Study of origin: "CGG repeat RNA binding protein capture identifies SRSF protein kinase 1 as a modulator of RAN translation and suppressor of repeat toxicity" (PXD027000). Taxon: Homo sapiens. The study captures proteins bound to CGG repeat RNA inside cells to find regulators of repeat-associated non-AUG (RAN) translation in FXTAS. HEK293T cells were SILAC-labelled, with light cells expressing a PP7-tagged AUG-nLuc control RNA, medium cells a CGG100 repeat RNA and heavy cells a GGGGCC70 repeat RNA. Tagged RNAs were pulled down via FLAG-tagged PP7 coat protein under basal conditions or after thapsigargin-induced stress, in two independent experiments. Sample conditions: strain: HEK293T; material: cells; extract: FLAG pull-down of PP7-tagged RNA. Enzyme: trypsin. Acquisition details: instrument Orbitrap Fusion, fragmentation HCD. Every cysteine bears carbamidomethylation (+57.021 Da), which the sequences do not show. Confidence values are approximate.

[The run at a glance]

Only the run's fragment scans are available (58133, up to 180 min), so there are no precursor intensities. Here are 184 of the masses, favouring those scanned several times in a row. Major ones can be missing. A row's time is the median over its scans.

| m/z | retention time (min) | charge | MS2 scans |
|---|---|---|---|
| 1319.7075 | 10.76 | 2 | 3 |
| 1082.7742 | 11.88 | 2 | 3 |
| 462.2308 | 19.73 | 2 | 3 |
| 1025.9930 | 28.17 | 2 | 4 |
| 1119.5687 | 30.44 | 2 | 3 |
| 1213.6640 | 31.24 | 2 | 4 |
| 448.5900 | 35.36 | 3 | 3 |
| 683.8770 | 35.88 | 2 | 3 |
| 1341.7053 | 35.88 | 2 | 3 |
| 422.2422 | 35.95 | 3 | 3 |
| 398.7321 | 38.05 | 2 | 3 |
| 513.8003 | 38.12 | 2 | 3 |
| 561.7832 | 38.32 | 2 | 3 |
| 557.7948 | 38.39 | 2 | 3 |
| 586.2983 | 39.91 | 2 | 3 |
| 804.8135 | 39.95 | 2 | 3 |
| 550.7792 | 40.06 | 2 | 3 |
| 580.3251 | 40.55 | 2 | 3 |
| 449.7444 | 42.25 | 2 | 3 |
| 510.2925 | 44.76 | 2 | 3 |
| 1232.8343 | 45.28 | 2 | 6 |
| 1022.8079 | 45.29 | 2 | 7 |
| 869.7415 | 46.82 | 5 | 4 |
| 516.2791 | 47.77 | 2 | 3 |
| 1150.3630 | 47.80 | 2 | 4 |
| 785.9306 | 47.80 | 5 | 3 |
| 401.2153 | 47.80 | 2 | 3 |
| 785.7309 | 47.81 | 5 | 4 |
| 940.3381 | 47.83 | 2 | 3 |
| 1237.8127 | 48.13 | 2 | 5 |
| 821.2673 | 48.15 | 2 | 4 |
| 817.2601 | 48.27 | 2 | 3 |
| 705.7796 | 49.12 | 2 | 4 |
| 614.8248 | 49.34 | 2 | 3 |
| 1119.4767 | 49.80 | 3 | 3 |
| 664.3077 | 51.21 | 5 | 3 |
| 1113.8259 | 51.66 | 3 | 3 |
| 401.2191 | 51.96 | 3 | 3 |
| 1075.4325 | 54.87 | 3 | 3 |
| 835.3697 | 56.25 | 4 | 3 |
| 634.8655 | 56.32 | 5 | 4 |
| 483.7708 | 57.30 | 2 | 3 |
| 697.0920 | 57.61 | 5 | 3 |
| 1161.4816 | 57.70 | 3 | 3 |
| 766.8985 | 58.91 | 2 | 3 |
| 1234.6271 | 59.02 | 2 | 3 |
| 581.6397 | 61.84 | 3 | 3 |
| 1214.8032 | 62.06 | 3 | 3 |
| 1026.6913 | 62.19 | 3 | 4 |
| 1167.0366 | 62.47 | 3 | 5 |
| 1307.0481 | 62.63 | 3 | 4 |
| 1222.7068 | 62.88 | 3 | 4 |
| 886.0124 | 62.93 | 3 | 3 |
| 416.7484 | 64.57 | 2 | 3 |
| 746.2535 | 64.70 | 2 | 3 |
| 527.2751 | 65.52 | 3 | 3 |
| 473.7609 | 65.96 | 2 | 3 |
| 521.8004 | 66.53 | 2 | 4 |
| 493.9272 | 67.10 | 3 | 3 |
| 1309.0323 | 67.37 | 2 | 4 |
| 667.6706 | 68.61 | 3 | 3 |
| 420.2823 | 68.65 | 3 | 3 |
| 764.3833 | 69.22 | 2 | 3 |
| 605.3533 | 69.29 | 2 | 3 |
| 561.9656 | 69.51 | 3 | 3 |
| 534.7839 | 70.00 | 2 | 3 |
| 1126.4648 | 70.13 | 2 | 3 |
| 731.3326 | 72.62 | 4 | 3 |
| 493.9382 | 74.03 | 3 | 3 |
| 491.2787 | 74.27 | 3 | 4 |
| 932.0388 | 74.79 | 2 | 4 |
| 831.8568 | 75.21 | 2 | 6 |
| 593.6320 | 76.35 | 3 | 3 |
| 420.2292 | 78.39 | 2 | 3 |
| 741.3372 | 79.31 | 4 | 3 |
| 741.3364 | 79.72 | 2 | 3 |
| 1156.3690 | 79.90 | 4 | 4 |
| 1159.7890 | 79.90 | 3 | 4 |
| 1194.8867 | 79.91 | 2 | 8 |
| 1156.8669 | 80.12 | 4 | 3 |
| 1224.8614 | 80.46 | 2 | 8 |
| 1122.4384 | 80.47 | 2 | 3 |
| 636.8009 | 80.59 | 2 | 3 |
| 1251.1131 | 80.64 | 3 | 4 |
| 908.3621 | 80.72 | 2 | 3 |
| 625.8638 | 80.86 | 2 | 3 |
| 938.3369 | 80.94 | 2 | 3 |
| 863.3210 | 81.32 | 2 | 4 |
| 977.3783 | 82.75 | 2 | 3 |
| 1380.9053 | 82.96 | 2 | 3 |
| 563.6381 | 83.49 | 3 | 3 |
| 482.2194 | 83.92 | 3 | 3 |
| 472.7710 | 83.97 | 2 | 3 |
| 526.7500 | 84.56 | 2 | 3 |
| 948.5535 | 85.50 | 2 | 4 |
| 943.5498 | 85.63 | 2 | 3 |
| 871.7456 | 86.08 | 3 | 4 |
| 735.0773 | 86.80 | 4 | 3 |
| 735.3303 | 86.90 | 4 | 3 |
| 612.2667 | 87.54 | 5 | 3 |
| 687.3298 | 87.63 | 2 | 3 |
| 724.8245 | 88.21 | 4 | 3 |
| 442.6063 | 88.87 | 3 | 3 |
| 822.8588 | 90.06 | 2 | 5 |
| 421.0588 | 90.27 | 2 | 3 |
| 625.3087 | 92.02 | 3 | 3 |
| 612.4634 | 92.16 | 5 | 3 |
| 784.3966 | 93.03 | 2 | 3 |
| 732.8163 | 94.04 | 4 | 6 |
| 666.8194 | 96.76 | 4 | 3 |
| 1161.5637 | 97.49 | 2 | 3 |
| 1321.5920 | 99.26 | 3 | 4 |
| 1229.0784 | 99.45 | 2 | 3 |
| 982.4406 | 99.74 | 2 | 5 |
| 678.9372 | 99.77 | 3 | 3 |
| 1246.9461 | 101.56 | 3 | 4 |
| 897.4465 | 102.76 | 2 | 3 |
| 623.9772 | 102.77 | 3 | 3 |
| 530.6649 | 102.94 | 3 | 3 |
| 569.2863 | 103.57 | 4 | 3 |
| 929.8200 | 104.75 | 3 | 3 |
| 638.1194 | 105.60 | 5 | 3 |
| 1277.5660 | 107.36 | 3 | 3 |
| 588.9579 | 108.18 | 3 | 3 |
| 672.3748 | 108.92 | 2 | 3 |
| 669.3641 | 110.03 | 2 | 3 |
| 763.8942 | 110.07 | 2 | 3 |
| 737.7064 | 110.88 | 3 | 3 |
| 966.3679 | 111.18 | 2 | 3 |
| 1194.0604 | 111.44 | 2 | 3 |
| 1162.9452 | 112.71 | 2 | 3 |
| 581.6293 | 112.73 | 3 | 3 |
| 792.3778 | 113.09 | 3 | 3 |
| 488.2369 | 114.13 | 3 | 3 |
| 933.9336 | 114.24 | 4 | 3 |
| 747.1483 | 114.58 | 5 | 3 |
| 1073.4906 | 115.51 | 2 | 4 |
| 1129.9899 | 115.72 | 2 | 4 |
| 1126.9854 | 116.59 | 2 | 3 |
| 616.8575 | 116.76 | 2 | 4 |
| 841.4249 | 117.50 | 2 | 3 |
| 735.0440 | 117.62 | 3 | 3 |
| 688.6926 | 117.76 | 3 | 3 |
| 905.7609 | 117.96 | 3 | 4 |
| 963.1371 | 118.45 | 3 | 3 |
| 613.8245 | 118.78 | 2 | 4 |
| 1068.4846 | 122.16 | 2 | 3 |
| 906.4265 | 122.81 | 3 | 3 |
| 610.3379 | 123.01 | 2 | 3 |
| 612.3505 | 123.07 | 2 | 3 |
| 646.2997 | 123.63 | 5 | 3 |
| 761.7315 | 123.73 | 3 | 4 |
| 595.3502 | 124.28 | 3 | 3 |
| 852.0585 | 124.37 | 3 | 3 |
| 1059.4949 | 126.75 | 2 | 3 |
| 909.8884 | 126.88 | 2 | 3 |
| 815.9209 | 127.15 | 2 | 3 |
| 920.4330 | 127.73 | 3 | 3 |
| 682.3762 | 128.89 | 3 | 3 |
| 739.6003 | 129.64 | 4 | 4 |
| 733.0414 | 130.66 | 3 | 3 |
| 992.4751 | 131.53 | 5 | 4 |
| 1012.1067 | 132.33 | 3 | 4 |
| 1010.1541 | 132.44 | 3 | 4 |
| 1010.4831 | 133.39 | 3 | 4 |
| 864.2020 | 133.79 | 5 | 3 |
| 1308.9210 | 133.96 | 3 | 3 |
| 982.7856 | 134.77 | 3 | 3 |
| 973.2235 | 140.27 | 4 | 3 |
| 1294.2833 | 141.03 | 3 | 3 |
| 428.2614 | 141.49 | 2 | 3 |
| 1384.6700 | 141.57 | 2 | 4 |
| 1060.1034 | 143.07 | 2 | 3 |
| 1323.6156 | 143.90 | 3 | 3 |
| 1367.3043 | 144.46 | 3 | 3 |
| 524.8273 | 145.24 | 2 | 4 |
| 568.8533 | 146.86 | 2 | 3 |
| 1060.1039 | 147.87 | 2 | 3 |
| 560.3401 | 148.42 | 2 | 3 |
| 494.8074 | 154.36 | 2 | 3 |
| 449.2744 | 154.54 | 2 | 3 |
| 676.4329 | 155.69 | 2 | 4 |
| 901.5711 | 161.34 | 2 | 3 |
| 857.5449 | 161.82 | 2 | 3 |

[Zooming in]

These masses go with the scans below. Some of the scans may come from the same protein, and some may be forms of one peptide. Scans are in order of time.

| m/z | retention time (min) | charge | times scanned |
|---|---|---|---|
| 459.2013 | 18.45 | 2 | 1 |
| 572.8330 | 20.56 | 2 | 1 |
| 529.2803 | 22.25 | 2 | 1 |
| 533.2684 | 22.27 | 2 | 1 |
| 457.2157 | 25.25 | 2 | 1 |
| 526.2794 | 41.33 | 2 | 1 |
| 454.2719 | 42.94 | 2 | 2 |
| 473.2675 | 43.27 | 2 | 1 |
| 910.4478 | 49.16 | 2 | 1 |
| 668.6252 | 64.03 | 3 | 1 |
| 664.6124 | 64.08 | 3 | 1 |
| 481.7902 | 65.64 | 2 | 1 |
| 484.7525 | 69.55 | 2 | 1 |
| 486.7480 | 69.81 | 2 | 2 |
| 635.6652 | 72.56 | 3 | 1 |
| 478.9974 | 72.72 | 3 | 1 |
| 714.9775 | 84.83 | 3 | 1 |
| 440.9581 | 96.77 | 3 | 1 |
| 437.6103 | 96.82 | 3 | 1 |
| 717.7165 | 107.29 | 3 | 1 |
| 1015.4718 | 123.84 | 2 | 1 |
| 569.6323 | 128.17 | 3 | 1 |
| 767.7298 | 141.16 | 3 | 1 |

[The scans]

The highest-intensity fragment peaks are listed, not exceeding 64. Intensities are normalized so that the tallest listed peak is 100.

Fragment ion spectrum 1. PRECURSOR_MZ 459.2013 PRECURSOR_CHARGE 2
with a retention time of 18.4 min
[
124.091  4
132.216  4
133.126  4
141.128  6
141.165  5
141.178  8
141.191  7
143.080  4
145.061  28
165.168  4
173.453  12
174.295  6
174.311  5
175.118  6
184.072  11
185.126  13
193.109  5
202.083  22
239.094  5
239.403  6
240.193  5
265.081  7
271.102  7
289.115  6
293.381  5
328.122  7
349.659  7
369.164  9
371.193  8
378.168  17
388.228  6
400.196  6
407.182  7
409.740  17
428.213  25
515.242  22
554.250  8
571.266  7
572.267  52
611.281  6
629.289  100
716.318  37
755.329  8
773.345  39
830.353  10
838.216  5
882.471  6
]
Ranked matches:
1. SGGSGGSGGER(+10.01) (99%)
What each peak is:
- y7, 629.289
- y6, 572.267
- y9, 773.345
- y8, 716.318
- b2, 145.061
- y4, 428.213
- y5, 515.242
- b3, 202.083
- y9-H2O++, 378.168
- y1, 185.126
- b3-H2O, 184.072
- y10, 830.353
- y6-H2O, 554.250
- y9-H2O, 755.329
- y3, 371.193
- b5-H2O, 328.122
- b4-H2O, 271.102
- y8-H2O++, 349.659
- y7-H2O, 611.281
- b4, 289.115

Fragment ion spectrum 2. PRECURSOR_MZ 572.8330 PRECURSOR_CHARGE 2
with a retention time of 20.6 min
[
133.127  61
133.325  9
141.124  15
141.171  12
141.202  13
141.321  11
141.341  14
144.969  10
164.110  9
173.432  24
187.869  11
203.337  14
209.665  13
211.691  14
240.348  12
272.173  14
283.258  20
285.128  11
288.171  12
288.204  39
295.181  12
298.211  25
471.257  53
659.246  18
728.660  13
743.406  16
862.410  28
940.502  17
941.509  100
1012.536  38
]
Ranked matches:
1. K(+4.03)APTTDEDK(+4.03)K(+4.03) (75%)
2. something else (25%)
What each peak is:
- y8, 941.509
- y1-H2O, 133.127
- y8++, 471.257
- y9, 1012.536
- b8, 862.410
- y2, 283.258
- y6, 743.406

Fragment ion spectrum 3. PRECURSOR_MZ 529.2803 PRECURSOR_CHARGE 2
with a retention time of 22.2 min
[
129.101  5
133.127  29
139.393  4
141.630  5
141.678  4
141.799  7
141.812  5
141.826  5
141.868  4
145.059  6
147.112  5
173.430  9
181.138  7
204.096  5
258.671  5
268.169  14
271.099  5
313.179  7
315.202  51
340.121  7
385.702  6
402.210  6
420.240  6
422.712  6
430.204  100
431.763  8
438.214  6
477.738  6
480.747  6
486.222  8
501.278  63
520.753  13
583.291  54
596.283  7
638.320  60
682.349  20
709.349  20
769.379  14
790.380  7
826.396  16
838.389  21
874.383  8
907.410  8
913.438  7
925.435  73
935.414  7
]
Ranked matches:
1. K(+4.03)SEAPSGESR(+6.02) (99%)
What each peak is:
- b9-H2O++, 430.204
- y9, 925.435
- y6, 638.320
- y8, 838.389
- y7, 709.349
- y2, 268.169
- precursor-NH3++, 520.753
- y9-H2O, 907.410
- b8, 790.380
- y1, 181.138
- b4, 420.240
- SG internal, 145.059

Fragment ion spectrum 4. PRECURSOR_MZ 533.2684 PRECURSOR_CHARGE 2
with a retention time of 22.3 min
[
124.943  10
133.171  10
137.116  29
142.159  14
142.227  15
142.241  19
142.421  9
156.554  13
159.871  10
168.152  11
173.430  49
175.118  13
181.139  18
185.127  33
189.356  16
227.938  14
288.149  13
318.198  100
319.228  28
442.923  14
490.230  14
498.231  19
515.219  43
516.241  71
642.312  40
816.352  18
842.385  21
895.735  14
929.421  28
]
Ranked matches:
1. K(+8.01)SEAPSGESR(+10.01) (85%)
2. something else (15%)
What each peak is:
- y6, 642.312
- y1, 185.127
- y9, 929.421
- y8, 842.385

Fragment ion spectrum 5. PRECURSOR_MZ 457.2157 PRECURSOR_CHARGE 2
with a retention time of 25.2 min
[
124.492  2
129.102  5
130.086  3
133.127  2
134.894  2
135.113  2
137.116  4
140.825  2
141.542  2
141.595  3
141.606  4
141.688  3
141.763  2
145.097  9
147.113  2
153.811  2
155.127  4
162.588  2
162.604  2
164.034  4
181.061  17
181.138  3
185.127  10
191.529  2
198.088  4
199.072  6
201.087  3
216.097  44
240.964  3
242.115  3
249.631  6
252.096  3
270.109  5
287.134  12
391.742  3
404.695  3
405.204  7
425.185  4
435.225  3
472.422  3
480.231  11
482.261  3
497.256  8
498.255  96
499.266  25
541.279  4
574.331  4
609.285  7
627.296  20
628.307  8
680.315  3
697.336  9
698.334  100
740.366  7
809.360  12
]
Ranked matches:
1. SQAEPSER(+10.01) (98%)
What each peak is:
- y6, 698.334
- y4, 498.255
- b2, 216.097
- y5, 627.296
- b3, 287.134
- y7-NH3, 809.360
- y1, 185.127
- y5-H2O, 609.285
- b2-NH3, 199.072
- y4++, 249.631
- b3-NH3, 270.109
- b2-H2O, 198.088
- y7-H2O++, 404.695
- AE internal, 201.087

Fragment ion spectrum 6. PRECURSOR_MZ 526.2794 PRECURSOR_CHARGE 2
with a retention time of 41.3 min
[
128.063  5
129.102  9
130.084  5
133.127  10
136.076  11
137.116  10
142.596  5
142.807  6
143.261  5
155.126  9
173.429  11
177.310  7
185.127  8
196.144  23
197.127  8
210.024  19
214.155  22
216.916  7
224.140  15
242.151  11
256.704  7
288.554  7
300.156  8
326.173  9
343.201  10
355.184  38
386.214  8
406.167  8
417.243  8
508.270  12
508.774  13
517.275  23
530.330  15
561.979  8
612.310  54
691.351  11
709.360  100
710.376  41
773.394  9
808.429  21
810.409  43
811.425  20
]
Ranked matches:
1. QLTPPEGSSK(+8.01) (99%)
What each peak is:
- y7, 709.360
- y6, 612.310
- b8, 810.409
- y7++, 355.184
- precursor-H2O++, 517.275
- a2, 214.155
- b2-H2O, 224.140
- b2, 242.151
- y7-H2O, 691.351
- y1-H2O, 137.116
- b3, 343.201
- b3-NH3, 326.173
- y1, 155.126
- y4, 386.214

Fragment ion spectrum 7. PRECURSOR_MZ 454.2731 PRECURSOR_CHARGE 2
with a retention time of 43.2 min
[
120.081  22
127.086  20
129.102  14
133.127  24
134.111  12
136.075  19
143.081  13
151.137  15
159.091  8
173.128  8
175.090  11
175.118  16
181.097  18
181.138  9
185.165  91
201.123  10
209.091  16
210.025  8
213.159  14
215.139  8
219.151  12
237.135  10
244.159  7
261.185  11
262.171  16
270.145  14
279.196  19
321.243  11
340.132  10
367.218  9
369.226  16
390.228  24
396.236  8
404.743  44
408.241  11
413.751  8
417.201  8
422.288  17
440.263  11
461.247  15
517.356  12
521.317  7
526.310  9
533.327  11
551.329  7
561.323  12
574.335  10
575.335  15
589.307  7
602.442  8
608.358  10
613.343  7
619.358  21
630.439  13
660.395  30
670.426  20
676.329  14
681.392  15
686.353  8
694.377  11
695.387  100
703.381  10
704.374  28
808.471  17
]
Ranked matches:
1. VISSIEQK(+4.03) (50%)
2. VLSSIEQK(+4.03) (50%)
Leucine and isoleucine cannot be told apart here.
What each peak is (first sequence):
- y6, 695.387
- a2, 185.165
- y7++, 404.743
- y3-H2O, 390.228
- y1-H2O, 133.127
- y2, 279.196
- y7, 808.471
- y2-NH3, 262.171
- y1, 151.137
- b2, 213.159
- y1-NH3, 134.111
- y2-H2O, 261.185
- y3, 408.241
- y5, 608.358
- SSIE internal, 417.201
- y4, 521.317

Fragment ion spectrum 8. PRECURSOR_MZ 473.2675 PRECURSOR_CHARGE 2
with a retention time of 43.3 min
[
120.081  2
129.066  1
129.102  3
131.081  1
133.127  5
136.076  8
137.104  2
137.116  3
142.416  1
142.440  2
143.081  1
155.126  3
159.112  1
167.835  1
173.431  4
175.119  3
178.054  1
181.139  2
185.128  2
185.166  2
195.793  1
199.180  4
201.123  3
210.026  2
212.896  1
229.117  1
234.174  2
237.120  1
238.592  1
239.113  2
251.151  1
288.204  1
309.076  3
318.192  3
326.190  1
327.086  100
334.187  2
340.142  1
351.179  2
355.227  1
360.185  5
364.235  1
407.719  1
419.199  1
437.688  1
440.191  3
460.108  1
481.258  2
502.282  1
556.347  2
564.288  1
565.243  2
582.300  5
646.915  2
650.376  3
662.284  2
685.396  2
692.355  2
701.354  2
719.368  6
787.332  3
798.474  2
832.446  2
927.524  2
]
Ranked matches:
1. ILHTYYK(+8.01) (99%)
What each peak is:
- immonium Y, 136.076
- y5, 719.368
- y4, 582.300
- y5++, 360.185
- a2, 199.180
- y1-H2O, 137.116
- y2, 318.192
- y1, 155.126
- y5-H2O, 701.354
- y5-H2O++, 351.179
- y6, 832.446
- y3, 481.258
- y4-H2O, 564.288
- y6-H2O++, 407.719
- b3, 364.235

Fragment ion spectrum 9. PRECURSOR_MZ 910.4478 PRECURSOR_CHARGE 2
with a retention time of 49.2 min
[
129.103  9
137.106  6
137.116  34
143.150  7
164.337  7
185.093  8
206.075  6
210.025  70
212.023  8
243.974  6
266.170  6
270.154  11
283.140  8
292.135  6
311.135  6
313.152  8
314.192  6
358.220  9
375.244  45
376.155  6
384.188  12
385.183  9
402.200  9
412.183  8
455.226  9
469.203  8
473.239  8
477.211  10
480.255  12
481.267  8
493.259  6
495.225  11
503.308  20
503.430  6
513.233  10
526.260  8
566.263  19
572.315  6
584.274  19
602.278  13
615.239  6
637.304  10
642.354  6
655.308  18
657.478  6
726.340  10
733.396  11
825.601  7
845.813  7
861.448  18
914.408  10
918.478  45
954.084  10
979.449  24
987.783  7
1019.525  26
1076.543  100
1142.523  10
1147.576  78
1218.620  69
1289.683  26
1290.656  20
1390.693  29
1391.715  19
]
Ranked matches:
1. EAAGTTAAAGTGGATEQPPR(+6.02) (99%)
What each peak is:
- y11, 1076.543
- y12, 1147.576
- y13, 1218.620
- y9, 918.478
- y3, 375.244
- y15, 1390.693
- y10, 1019.525
- y4, 503.308
- b7-H2O, 584.274
- b8-H2O, 655.308
- y8, 861.448
- b7, 602.278
- y6, 733.396
- b6-H2O, 513.233
- b9-H2O, 726.340
- y3-NH3, 358.220
- b5-H2O, 412.183
- b4-H2O, 311.135

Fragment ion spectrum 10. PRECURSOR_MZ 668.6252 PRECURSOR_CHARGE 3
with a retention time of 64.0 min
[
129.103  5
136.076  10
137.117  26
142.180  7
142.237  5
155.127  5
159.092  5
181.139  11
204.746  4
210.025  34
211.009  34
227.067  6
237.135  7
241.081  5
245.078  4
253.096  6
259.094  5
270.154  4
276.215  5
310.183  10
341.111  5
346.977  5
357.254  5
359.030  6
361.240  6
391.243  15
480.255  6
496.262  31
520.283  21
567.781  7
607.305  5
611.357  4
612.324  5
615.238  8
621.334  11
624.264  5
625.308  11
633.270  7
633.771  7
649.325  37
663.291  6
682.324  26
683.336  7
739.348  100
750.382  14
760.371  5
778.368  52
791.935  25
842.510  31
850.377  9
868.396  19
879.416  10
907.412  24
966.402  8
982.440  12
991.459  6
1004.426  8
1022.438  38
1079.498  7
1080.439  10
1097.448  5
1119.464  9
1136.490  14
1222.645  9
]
Ranked matches:
1. R(+6.02)LDEEEEDNEGGEWER(+6.02) (99%)
What each peak is:
- y6, 739.348
- b6, 778.368
- b8, 1022.438
- b5, 649.325
- y3, 496.262
- y5, 682.324
- b7, 907.412
- b4, 520.283
- y7, 868.396
- b3, 391.243
- b9, 1136.490
- y8, 982.440
- y4, 625.308
- y1, 181.139
- a5, 621.334
- y9-NH3, 1080.439
- y2, 310.183
- a7, 879.416
- y7-H2O, 850.377
- b9-NH3, 1119.464
- b8-H2O, 1004.426
- b10++ isotope, 633.771
- b10++, 633.270
- DE-H2O internal, 227.067
- y9, 1097.448
- b6-H2O, 760.371
- b10-H2O++, 624.264
- b2, 276.215
- EE internal, 259.094
- EE-H2O internal, 241.081
- immonium W, 159.092
- DE internal, 245.078

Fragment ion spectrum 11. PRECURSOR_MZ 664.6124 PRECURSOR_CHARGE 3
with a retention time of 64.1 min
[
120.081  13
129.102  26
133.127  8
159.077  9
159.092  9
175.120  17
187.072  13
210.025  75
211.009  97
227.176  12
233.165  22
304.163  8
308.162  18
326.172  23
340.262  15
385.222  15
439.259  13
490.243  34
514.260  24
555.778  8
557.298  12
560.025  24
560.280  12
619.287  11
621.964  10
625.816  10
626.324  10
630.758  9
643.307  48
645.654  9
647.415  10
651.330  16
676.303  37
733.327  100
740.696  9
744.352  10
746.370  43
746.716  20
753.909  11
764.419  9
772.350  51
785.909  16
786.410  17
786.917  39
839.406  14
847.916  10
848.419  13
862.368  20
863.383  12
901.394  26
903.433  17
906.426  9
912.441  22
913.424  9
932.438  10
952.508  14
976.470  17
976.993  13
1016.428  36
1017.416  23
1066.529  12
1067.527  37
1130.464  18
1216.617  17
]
Ranked matches:
1. RLDEEEEDNEGGEWER (99%)
What each peak is:
- y6, 733.327
- b6, 772.350
- b5, 643.307
- y5, 676.303
- b8, 1016.428
- y3, 490.243
- b7, 901.394
- b4, 514.260
- y7, 862.368
- b9, 1130.464
- y1, 175.120
- b3, 385.222
- y4, 619.287
- a6, 744.352
- immonium W, 159.092
- y2, 304.163

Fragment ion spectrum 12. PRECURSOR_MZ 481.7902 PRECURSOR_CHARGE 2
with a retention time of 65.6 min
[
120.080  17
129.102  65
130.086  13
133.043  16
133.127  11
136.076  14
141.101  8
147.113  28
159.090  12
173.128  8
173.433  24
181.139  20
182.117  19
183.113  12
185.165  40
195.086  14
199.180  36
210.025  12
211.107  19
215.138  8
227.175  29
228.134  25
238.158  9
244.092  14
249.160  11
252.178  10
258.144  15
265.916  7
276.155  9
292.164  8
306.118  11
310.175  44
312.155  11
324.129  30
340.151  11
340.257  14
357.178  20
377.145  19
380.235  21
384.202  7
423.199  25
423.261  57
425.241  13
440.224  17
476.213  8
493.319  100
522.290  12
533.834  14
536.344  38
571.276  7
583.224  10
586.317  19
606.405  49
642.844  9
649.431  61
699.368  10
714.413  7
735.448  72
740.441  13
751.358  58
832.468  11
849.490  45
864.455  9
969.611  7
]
Ranked matches:
1. LNEILQAR(+6.02) (99%)
What each peak is:
- y4, 493.319
- y6, 735.448
- y5, 606.405
- y7, 849.490
- b2, 228.134
- y3, 380.235
- y1, 181.139
- b3, 357.178
- b2-NH3, 211.107
- b3-NH3, 340.151
- y7-NH3, 832.468
- y2, 252.178

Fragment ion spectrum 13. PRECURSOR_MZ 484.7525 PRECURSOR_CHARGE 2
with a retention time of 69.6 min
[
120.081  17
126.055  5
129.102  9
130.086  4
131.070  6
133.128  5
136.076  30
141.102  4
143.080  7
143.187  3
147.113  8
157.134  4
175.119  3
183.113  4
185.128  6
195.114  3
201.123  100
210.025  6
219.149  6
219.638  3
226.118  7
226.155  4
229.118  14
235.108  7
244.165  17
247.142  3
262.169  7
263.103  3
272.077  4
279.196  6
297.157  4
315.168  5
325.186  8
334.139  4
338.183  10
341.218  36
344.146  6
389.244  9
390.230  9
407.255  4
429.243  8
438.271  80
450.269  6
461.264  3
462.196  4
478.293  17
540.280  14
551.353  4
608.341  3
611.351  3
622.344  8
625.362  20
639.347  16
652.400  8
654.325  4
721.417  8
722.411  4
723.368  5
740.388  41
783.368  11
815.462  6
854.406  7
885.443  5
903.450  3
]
Ranked matches:
1. DLDFAQQK(+4.03) (99%)
What each peak is:
- a2, 201.123
- y6, 740.388
- y5, 625.362
- y4, 478.293
- immonium F, 120.081
- b2, 229.118
- y3-NH3, 390.230
- y3-H2O, 389.244
- y2-NH3, 262.169
- y2, 279.196
- b3, 344.146
- y6-NH3, 723.368
- y1-H2O, 133.128
- DFA internal, 334.139
- DFAQ internal, 462.196
- y3, 407.255
- y4-NH3, 461.264
- y5-NH3, 608.341

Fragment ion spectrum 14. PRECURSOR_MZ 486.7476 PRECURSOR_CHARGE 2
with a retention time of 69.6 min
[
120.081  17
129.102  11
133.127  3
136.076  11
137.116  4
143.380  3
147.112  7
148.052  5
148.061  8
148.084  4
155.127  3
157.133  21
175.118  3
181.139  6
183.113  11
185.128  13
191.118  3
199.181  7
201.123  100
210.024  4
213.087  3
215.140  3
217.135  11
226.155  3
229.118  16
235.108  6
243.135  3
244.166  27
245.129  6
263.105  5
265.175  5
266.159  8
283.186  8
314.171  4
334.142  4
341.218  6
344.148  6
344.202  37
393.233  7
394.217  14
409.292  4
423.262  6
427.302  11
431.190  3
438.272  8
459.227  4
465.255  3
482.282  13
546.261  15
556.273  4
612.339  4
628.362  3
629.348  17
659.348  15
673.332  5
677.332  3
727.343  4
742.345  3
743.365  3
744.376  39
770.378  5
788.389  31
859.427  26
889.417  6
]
Compared with scan 13, the neutral mass is about 3.99 Da heavier. Shared peaks include scan 13's b2 and b3. Shifted by that mass: that scan's y2 to 283.186, y4 to 482.282, y5 to 629.348, y6 to 744.376.
Ranked matches:
1. DLDFAQQK(+8.01) (99%)
What each peak is:
- a2, 201.123
- y6, 744.376
- y5, 629.348
- immonium F, 120.081
- b2, 229.118
- y3-NH3, 394.217
- y4, 482.282
- y2, 283.186
- y2-NH3, 266.159
- y3-H2O, 393.233
- b3, 344.148
- y2-H2O, 265.175
- y6-NH3, 727.343
- y1-H2O, 137.116
- DFA internal, 334.142
- y1, 155.127
- y4-NH3, 465.255

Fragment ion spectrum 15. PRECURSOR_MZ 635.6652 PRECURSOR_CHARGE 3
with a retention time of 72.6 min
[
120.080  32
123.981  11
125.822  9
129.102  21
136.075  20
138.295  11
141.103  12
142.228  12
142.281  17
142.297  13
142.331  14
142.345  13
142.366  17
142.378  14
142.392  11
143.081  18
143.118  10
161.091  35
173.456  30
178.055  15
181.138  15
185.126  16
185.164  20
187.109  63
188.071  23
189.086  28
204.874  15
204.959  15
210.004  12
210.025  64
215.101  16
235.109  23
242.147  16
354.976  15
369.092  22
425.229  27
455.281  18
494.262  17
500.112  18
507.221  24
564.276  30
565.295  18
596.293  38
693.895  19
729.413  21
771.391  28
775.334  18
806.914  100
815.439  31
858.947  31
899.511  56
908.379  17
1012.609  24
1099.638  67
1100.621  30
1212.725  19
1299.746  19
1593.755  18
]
Ranked matches:
1. TSSGDASSLSIEETNK(+4.03)LR(+6.02) (99%)
What each peak is:
- y15-NH3++, 806.914
- y9, 1099.638
- y7, 899.511
- a2, 161.091
- y16++, 858.947
- y15++, 815.439
- b2, 189.086
- y8, 1012.609
- y13++, 729.413
- y12++, 693.895
- y10, 1212.725
- y11, 1299.746
- b16-H2O, 1593.755
- y1, 181.138

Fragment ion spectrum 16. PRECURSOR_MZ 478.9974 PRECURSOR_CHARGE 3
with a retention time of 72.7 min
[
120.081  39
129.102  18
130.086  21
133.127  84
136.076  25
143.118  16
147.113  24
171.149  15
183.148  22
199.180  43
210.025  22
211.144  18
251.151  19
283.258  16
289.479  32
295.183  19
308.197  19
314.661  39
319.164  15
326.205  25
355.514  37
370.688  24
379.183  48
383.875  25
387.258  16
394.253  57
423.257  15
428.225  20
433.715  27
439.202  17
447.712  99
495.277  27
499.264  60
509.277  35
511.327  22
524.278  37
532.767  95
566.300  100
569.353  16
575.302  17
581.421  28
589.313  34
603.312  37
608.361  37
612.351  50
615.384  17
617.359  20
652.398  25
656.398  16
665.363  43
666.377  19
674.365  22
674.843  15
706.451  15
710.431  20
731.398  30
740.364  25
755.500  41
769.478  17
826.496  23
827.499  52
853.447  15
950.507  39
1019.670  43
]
Ranked matches:
1. LGLK(+4.03)PLEVNAIK(+4.03)K(+4.03) (35%)
2. something else (65%)
What each peak is:
- y1-H2O, 133.127
- y9, 1019.670
- b7, 755.500
- y5, 581.421
- b10-H2O++, 511.327
- a2, 143.118
- y2, 283.258

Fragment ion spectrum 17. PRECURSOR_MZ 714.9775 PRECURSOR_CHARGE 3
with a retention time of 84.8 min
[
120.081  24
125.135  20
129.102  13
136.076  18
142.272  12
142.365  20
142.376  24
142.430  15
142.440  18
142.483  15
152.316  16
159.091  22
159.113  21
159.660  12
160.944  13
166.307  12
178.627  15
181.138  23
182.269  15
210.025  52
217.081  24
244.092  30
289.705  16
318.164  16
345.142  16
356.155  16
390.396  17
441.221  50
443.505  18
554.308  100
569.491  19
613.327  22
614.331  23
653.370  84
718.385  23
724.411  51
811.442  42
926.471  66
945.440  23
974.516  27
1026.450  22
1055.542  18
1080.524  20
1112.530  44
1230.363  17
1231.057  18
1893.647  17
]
Ranked matches:
1. SEQDQAENEGEDSAVLMER(+6.02) (99%)
What each peak is:
- y4, 554.308
- y5, 653.370
- y8, 926.471
- y6, 724.411
- y3, 441.221
- y10, 1112.530
- y7, 811.442
- QD internal, 244.092
- b2, 217.081
- y1, 181.138
- b3, 345.142

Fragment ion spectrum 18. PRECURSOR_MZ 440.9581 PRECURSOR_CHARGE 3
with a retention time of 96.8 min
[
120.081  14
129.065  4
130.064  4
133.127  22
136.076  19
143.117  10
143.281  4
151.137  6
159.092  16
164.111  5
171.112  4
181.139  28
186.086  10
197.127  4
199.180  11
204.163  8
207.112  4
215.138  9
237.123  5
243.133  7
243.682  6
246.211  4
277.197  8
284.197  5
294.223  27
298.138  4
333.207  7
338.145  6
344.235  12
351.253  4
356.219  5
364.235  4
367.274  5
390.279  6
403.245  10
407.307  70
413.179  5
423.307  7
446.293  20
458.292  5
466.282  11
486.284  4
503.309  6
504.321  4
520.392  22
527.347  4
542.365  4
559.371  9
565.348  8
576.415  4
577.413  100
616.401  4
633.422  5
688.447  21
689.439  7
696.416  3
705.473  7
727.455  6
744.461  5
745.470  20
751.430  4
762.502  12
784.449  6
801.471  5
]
Ranked matches:
1. AK(+4.03)ELLGQGLLLR(+6.02) (99%)
What each peak is:
- y5, 577.413
- y3, 407.307
- y1, 181.139
- y2, 294.223
- y4, 520.392
- y6-NH3, 688.447
- b4, 446.293
- y7-NH3, 745.470
- y7, 762.502
- GQ internal, 186.086
- LG-CO internal, 143.117
- b4-NH3++, 215.138
- b5, 559.371
- y2-NH3, 277.197
- b2, 204.163
- y6, 705.473
- b3, 333.207
- EL internal, 243.133
- y3-NH3, 390.279
- b8-NH3, 784.449
- LLG internal, 284.197
- b7, 744.461
- b8, 801.471
- y1-NH3, 164.111
- ELL internal, 356.219
- LG internal, 171.112
- b6, 616.401

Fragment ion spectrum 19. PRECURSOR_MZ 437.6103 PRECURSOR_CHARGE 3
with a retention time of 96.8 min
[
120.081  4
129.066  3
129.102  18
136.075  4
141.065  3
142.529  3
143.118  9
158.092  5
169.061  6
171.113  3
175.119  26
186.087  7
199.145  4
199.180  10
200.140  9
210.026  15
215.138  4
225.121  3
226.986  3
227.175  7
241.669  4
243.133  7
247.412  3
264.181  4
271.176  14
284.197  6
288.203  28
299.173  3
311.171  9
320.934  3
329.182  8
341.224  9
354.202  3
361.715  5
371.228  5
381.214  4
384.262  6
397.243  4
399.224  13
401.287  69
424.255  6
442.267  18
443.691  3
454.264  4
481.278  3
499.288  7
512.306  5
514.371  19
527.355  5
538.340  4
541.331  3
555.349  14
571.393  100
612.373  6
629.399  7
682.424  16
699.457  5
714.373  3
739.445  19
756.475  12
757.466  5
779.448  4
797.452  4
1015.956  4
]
Ranked matches:
1. AKELLGQGLLLR (99%)
What each peak is:
- y5, 571.393
- y3, 401.287
- y2, 288.203
- y1, 175.119
- y4, 514.371
- y7-NH3, 739.445
- b4, 442.267
- y6-NH3, 682.424
- b5, 555.349
- y2-NH3, 271.176
- y7, 756.475
- LL-CO internal, 199.180
- b3-H2O, 311.171
- b2, 200.140
- LG-CO internal, 143.118
- b3, 329.182
- EL internal, 243.133
- GQ internal, 186.087
- LL internal, 227.175
- b6, 612.373
- LLG internal, 284.197
- b4-H2O, 424.255
- y3-NH3, 384.262
- b7-H2O++, 361.715
- y6, 699.457
- y1-NH3, 158.092
- KEL internal, 371.228
- a5, 527.355
- EL-CO internal, 215.138
- b8-H2O, 779.448
- b8, 797.452
- LGQ internal, 299.173
- LG internal, 171.113

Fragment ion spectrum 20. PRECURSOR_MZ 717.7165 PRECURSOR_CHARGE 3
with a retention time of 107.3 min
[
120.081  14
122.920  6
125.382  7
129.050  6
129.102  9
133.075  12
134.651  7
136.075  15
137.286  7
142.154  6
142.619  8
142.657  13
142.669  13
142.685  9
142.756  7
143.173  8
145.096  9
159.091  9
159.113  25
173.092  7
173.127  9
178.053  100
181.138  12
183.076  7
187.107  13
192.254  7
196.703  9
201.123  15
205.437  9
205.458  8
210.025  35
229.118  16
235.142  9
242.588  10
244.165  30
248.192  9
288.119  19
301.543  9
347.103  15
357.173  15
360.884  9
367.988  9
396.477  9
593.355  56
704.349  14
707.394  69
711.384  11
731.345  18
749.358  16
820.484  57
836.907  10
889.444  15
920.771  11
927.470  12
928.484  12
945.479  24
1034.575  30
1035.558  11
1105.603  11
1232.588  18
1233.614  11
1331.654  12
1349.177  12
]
Ranked matches:
1. EAGTK(+4.03)EEPVTADVINPMALR(+6.02) (90%)
What each peak is:
- y6, 707.394
- y7, 820.484
- y5, 593.355
- y9, 1034.575
- b9, 945.479
- TAD internal, 288.119
- b7-H2O, 731.345
- b12, 1232.588
- b7, 749.358
- b13, 1331.654
- y1, 181.138
- b9-H2O, 927.470
- y10, 1105.603
- a2, 173.092
- b2-H2O, 183.076

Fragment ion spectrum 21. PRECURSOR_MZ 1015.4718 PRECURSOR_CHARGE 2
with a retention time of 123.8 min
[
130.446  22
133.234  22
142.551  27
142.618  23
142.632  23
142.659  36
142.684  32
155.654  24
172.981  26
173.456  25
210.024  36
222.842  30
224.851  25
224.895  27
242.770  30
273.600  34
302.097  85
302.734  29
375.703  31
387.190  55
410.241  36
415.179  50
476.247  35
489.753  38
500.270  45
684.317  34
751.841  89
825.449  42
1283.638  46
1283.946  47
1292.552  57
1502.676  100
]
Ranked matches:
1. ADDLLPLGDQTQDGDFGSR(+10.01) (85%)
2. something else (15%)
What each peak is:
- y14, 1502.676
- y14++, 751.841
- b3, 302.097
- y12, 1292.552
- b4, 415.179
- y4, 476.247

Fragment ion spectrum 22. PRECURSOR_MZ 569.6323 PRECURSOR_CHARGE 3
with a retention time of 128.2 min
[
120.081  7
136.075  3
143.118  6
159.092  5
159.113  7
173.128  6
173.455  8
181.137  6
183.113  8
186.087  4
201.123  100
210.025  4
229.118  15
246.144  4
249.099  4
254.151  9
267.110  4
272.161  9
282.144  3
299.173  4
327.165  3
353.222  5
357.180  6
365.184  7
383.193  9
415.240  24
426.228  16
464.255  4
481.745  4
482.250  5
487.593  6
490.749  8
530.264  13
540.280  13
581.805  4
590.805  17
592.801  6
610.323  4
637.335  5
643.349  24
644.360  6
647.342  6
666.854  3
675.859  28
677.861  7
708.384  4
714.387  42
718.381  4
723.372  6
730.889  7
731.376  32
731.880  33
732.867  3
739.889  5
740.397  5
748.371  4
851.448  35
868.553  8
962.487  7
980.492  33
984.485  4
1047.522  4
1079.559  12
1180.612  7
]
Ranked matches:
1. DLQGLTVEHAIDSFR(+6.02) (99%)
What each peak is:
- a2, 201.123
- y6, 714.387
- y7, 851.448
- y13-NH3++ isotope, 731.880
- y8, 980.492
- y13-NH3++, 731.376
- y12++, 675.859
- y5, 643.349
- y3, 415.240
- y10++, 590.805
- y7++, 426.228
- b2, 229.118
- y9++, 540.280
- y4, 530.264
- y9, 1079.559
- GLT internal, 272.161
- GLT-H2O internal, 254.151
- y8++, 490.749
- y13-H2O++, 730.889
- y8-H2O, 962.487
- y10, 1180.612
- immonium F, 120.081
- y1, 181.137
- y11++, 647.342
- b3, 357.180
- y8-H2O++ isotope, 482.250
- y13++ isotope, 740.397
- y13++, 739.889
- QG internal, 186.087
- LQG internal, 299.173
- y8-H2O++, 481.745
- EH-H2O internal, 249.099
- b6-H2O, 610.323
- EH internal, 267.110
- y10-H2O++, 581.805
- b10-NH3, 1047.522
- y12-H2O++, 666.854

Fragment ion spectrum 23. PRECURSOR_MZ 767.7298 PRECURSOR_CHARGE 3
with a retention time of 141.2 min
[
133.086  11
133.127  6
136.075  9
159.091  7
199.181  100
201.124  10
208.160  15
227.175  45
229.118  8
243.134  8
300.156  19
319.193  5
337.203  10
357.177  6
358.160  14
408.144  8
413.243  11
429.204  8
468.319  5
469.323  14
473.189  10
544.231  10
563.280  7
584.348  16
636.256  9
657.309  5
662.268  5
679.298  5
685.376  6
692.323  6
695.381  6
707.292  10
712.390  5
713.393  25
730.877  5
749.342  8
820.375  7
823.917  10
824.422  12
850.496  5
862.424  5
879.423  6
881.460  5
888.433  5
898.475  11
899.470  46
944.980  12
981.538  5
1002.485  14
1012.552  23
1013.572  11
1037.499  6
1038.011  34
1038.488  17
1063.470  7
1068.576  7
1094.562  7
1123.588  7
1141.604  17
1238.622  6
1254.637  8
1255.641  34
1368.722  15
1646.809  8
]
Ranked matches:
1. ILADLEDYLNELWEDK(+4.03)EGK(+4.03) (99%)
What each peak is:
- a2, 199.181
- y7, 899.470
- b2, 227.175
- y10, 1255.641
- y17++, 1038.011
- y6, 713.393
- y8, 1012.552
- LAD internal, 300.156
- y9, 1141.604
- y5, 584.348
- y2, 208.160
- y11, 1368.722
- DLE internal, 358.160
- y4, 469.323
- y16++, 1002.485
- y15++, 944.980
- y13++ isotope, 824.422
- b4, 413.243
- DL-CO internal, 201.124
- y13++, 823.917
- DLED internal, 473.189
- y3, 337.203
- immonium Y, 136.075
- LE internal, 243.134
- DL internal, 229.118
- EDY internal, 408.144
- y13, 1646.809
- y18++, 1094.562
- WEDK(+4.03) internal, 563.280
- immonium W, 159.091
- y9-H2O, 1123.588
- y1-H2O, 133.127
- y6-H2O, 695.381
- y14-H2O++, 879.423
- y10-NH3, 1238.622
- LNE internal, 357.177
- y14++, 888.433
- y3-H2O, 319.193
- y7-H2O, 881.460

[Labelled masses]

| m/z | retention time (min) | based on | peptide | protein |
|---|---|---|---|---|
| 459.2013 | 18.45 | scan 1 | SGGSGGSGGER(+10.01) | SART1 |
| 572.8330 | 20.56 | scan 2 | K(+4.03)APTTDEDK(+4.03)K(+4.03) (uncertain) | EIF3C (or a close relative), if the peptide is right |
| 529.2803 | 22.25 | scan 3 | K(+4.03)SEAPSGESR(+6.02) | EIF3C (or a close relative) |
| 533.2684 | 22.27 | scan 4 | K(+8.01)SEAPSGESR(+10.01) | EIF3C (or a close relative) |
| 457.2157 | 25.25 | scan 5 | SQAEPSER(+10.01) | SART1 |
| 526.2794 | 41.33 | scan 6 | QLTPPEGSSK(+8.01) | EIF3C (or a close relative) |
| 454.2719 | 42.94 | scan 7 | VISSIEQK(+4.03) (I or L uncertain) | YWHAQ (or a close relative) |
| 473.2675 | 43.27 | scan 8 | ILHTYYK(+8.01) | EIF3C (or a close relative) |
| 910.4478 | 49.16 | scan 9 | EAAGTTAAAGTGGATEQPPR(+6.02) | SART1 |
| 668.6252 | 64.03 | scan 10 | R(+6.02)LDEEEEDNEGGEWER(+6.02) | EIF3C |
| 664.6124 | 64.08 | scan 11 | RLDEEEEDNEGGEWER | EIF3C |
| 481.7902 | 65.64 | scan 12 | LNEILQAR(+6.02) | EIF3C (or a close relative) |
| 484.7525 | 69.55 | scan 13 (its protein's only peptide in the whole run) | DLDFAQQK(+4.03) | SUGP2 (rests on one peptide) |
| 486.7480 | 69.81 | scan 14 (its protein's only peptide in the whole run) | DLDFAQQK(+8.01) | SUGP2 (rests on one peptide) |
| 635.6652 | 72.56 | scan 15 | TSSGDASSLSIEETNK(+4.03)LR(+6.02) | SART1 |
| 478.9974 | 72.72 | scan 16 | LGLK(+4.03)PLEVNAIK(+4.03)K(+4.03) (only a guess) | SART1, if the peptide is right |
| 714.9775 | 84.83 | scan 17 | SEQDQAENEGEDSAVLMER(+6.02) | EIF3C (or a close relative) |
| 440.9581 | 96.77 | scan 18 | AK(+4.03)ELLGQGLLLR(+6.02) | EIF3C (or a close relative) |
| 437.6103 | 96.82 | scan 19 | AKELLGQGLLLR | EIF3C (or a close relative) |
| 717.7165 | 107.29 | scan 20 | EAGTK(+4.03)EEPVTADVINPMALR(+6.02) | SART1 |
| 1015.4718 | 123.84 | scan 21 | ADDLLPLGDQTQDGDFGSR(+10.01) | SART1 |
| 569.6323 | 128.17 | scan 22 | DLQGLTVEHAIDSFR(+6.02) | SART1 |
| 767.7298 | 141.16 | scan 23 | ILADLEDYLNELWEDK(+4.03)EGK(+4.03) | EIF3C (or a close relative) |

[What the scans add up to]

- Scans 1, 5, 9, 15, 20, 21 and 22: 7 peptides of U4/U6.U5 tri-snRNP-associated protein 1 (SART1, O43290). These scans cover residues 12-31, 42-52, 84-91, 110-127, 143-162, 253-267 and 420-438 of its 800 residues. Scan 16 may belong here too.
- Scans 3, 4, 6, 8, 10, 11, 12, 17, 18, 19 and 23: 8 peptides of Eukaryotic translation initiation factor 3 subunit C (EIF3C, Q99613). These scans cover residues 109-127, 200-209, 288-303, 333-340, 507-513, 522-550 and 642-653 of its 913 residues. 7 of the peptides could also come from a close relative. Scan 2 may belong here too.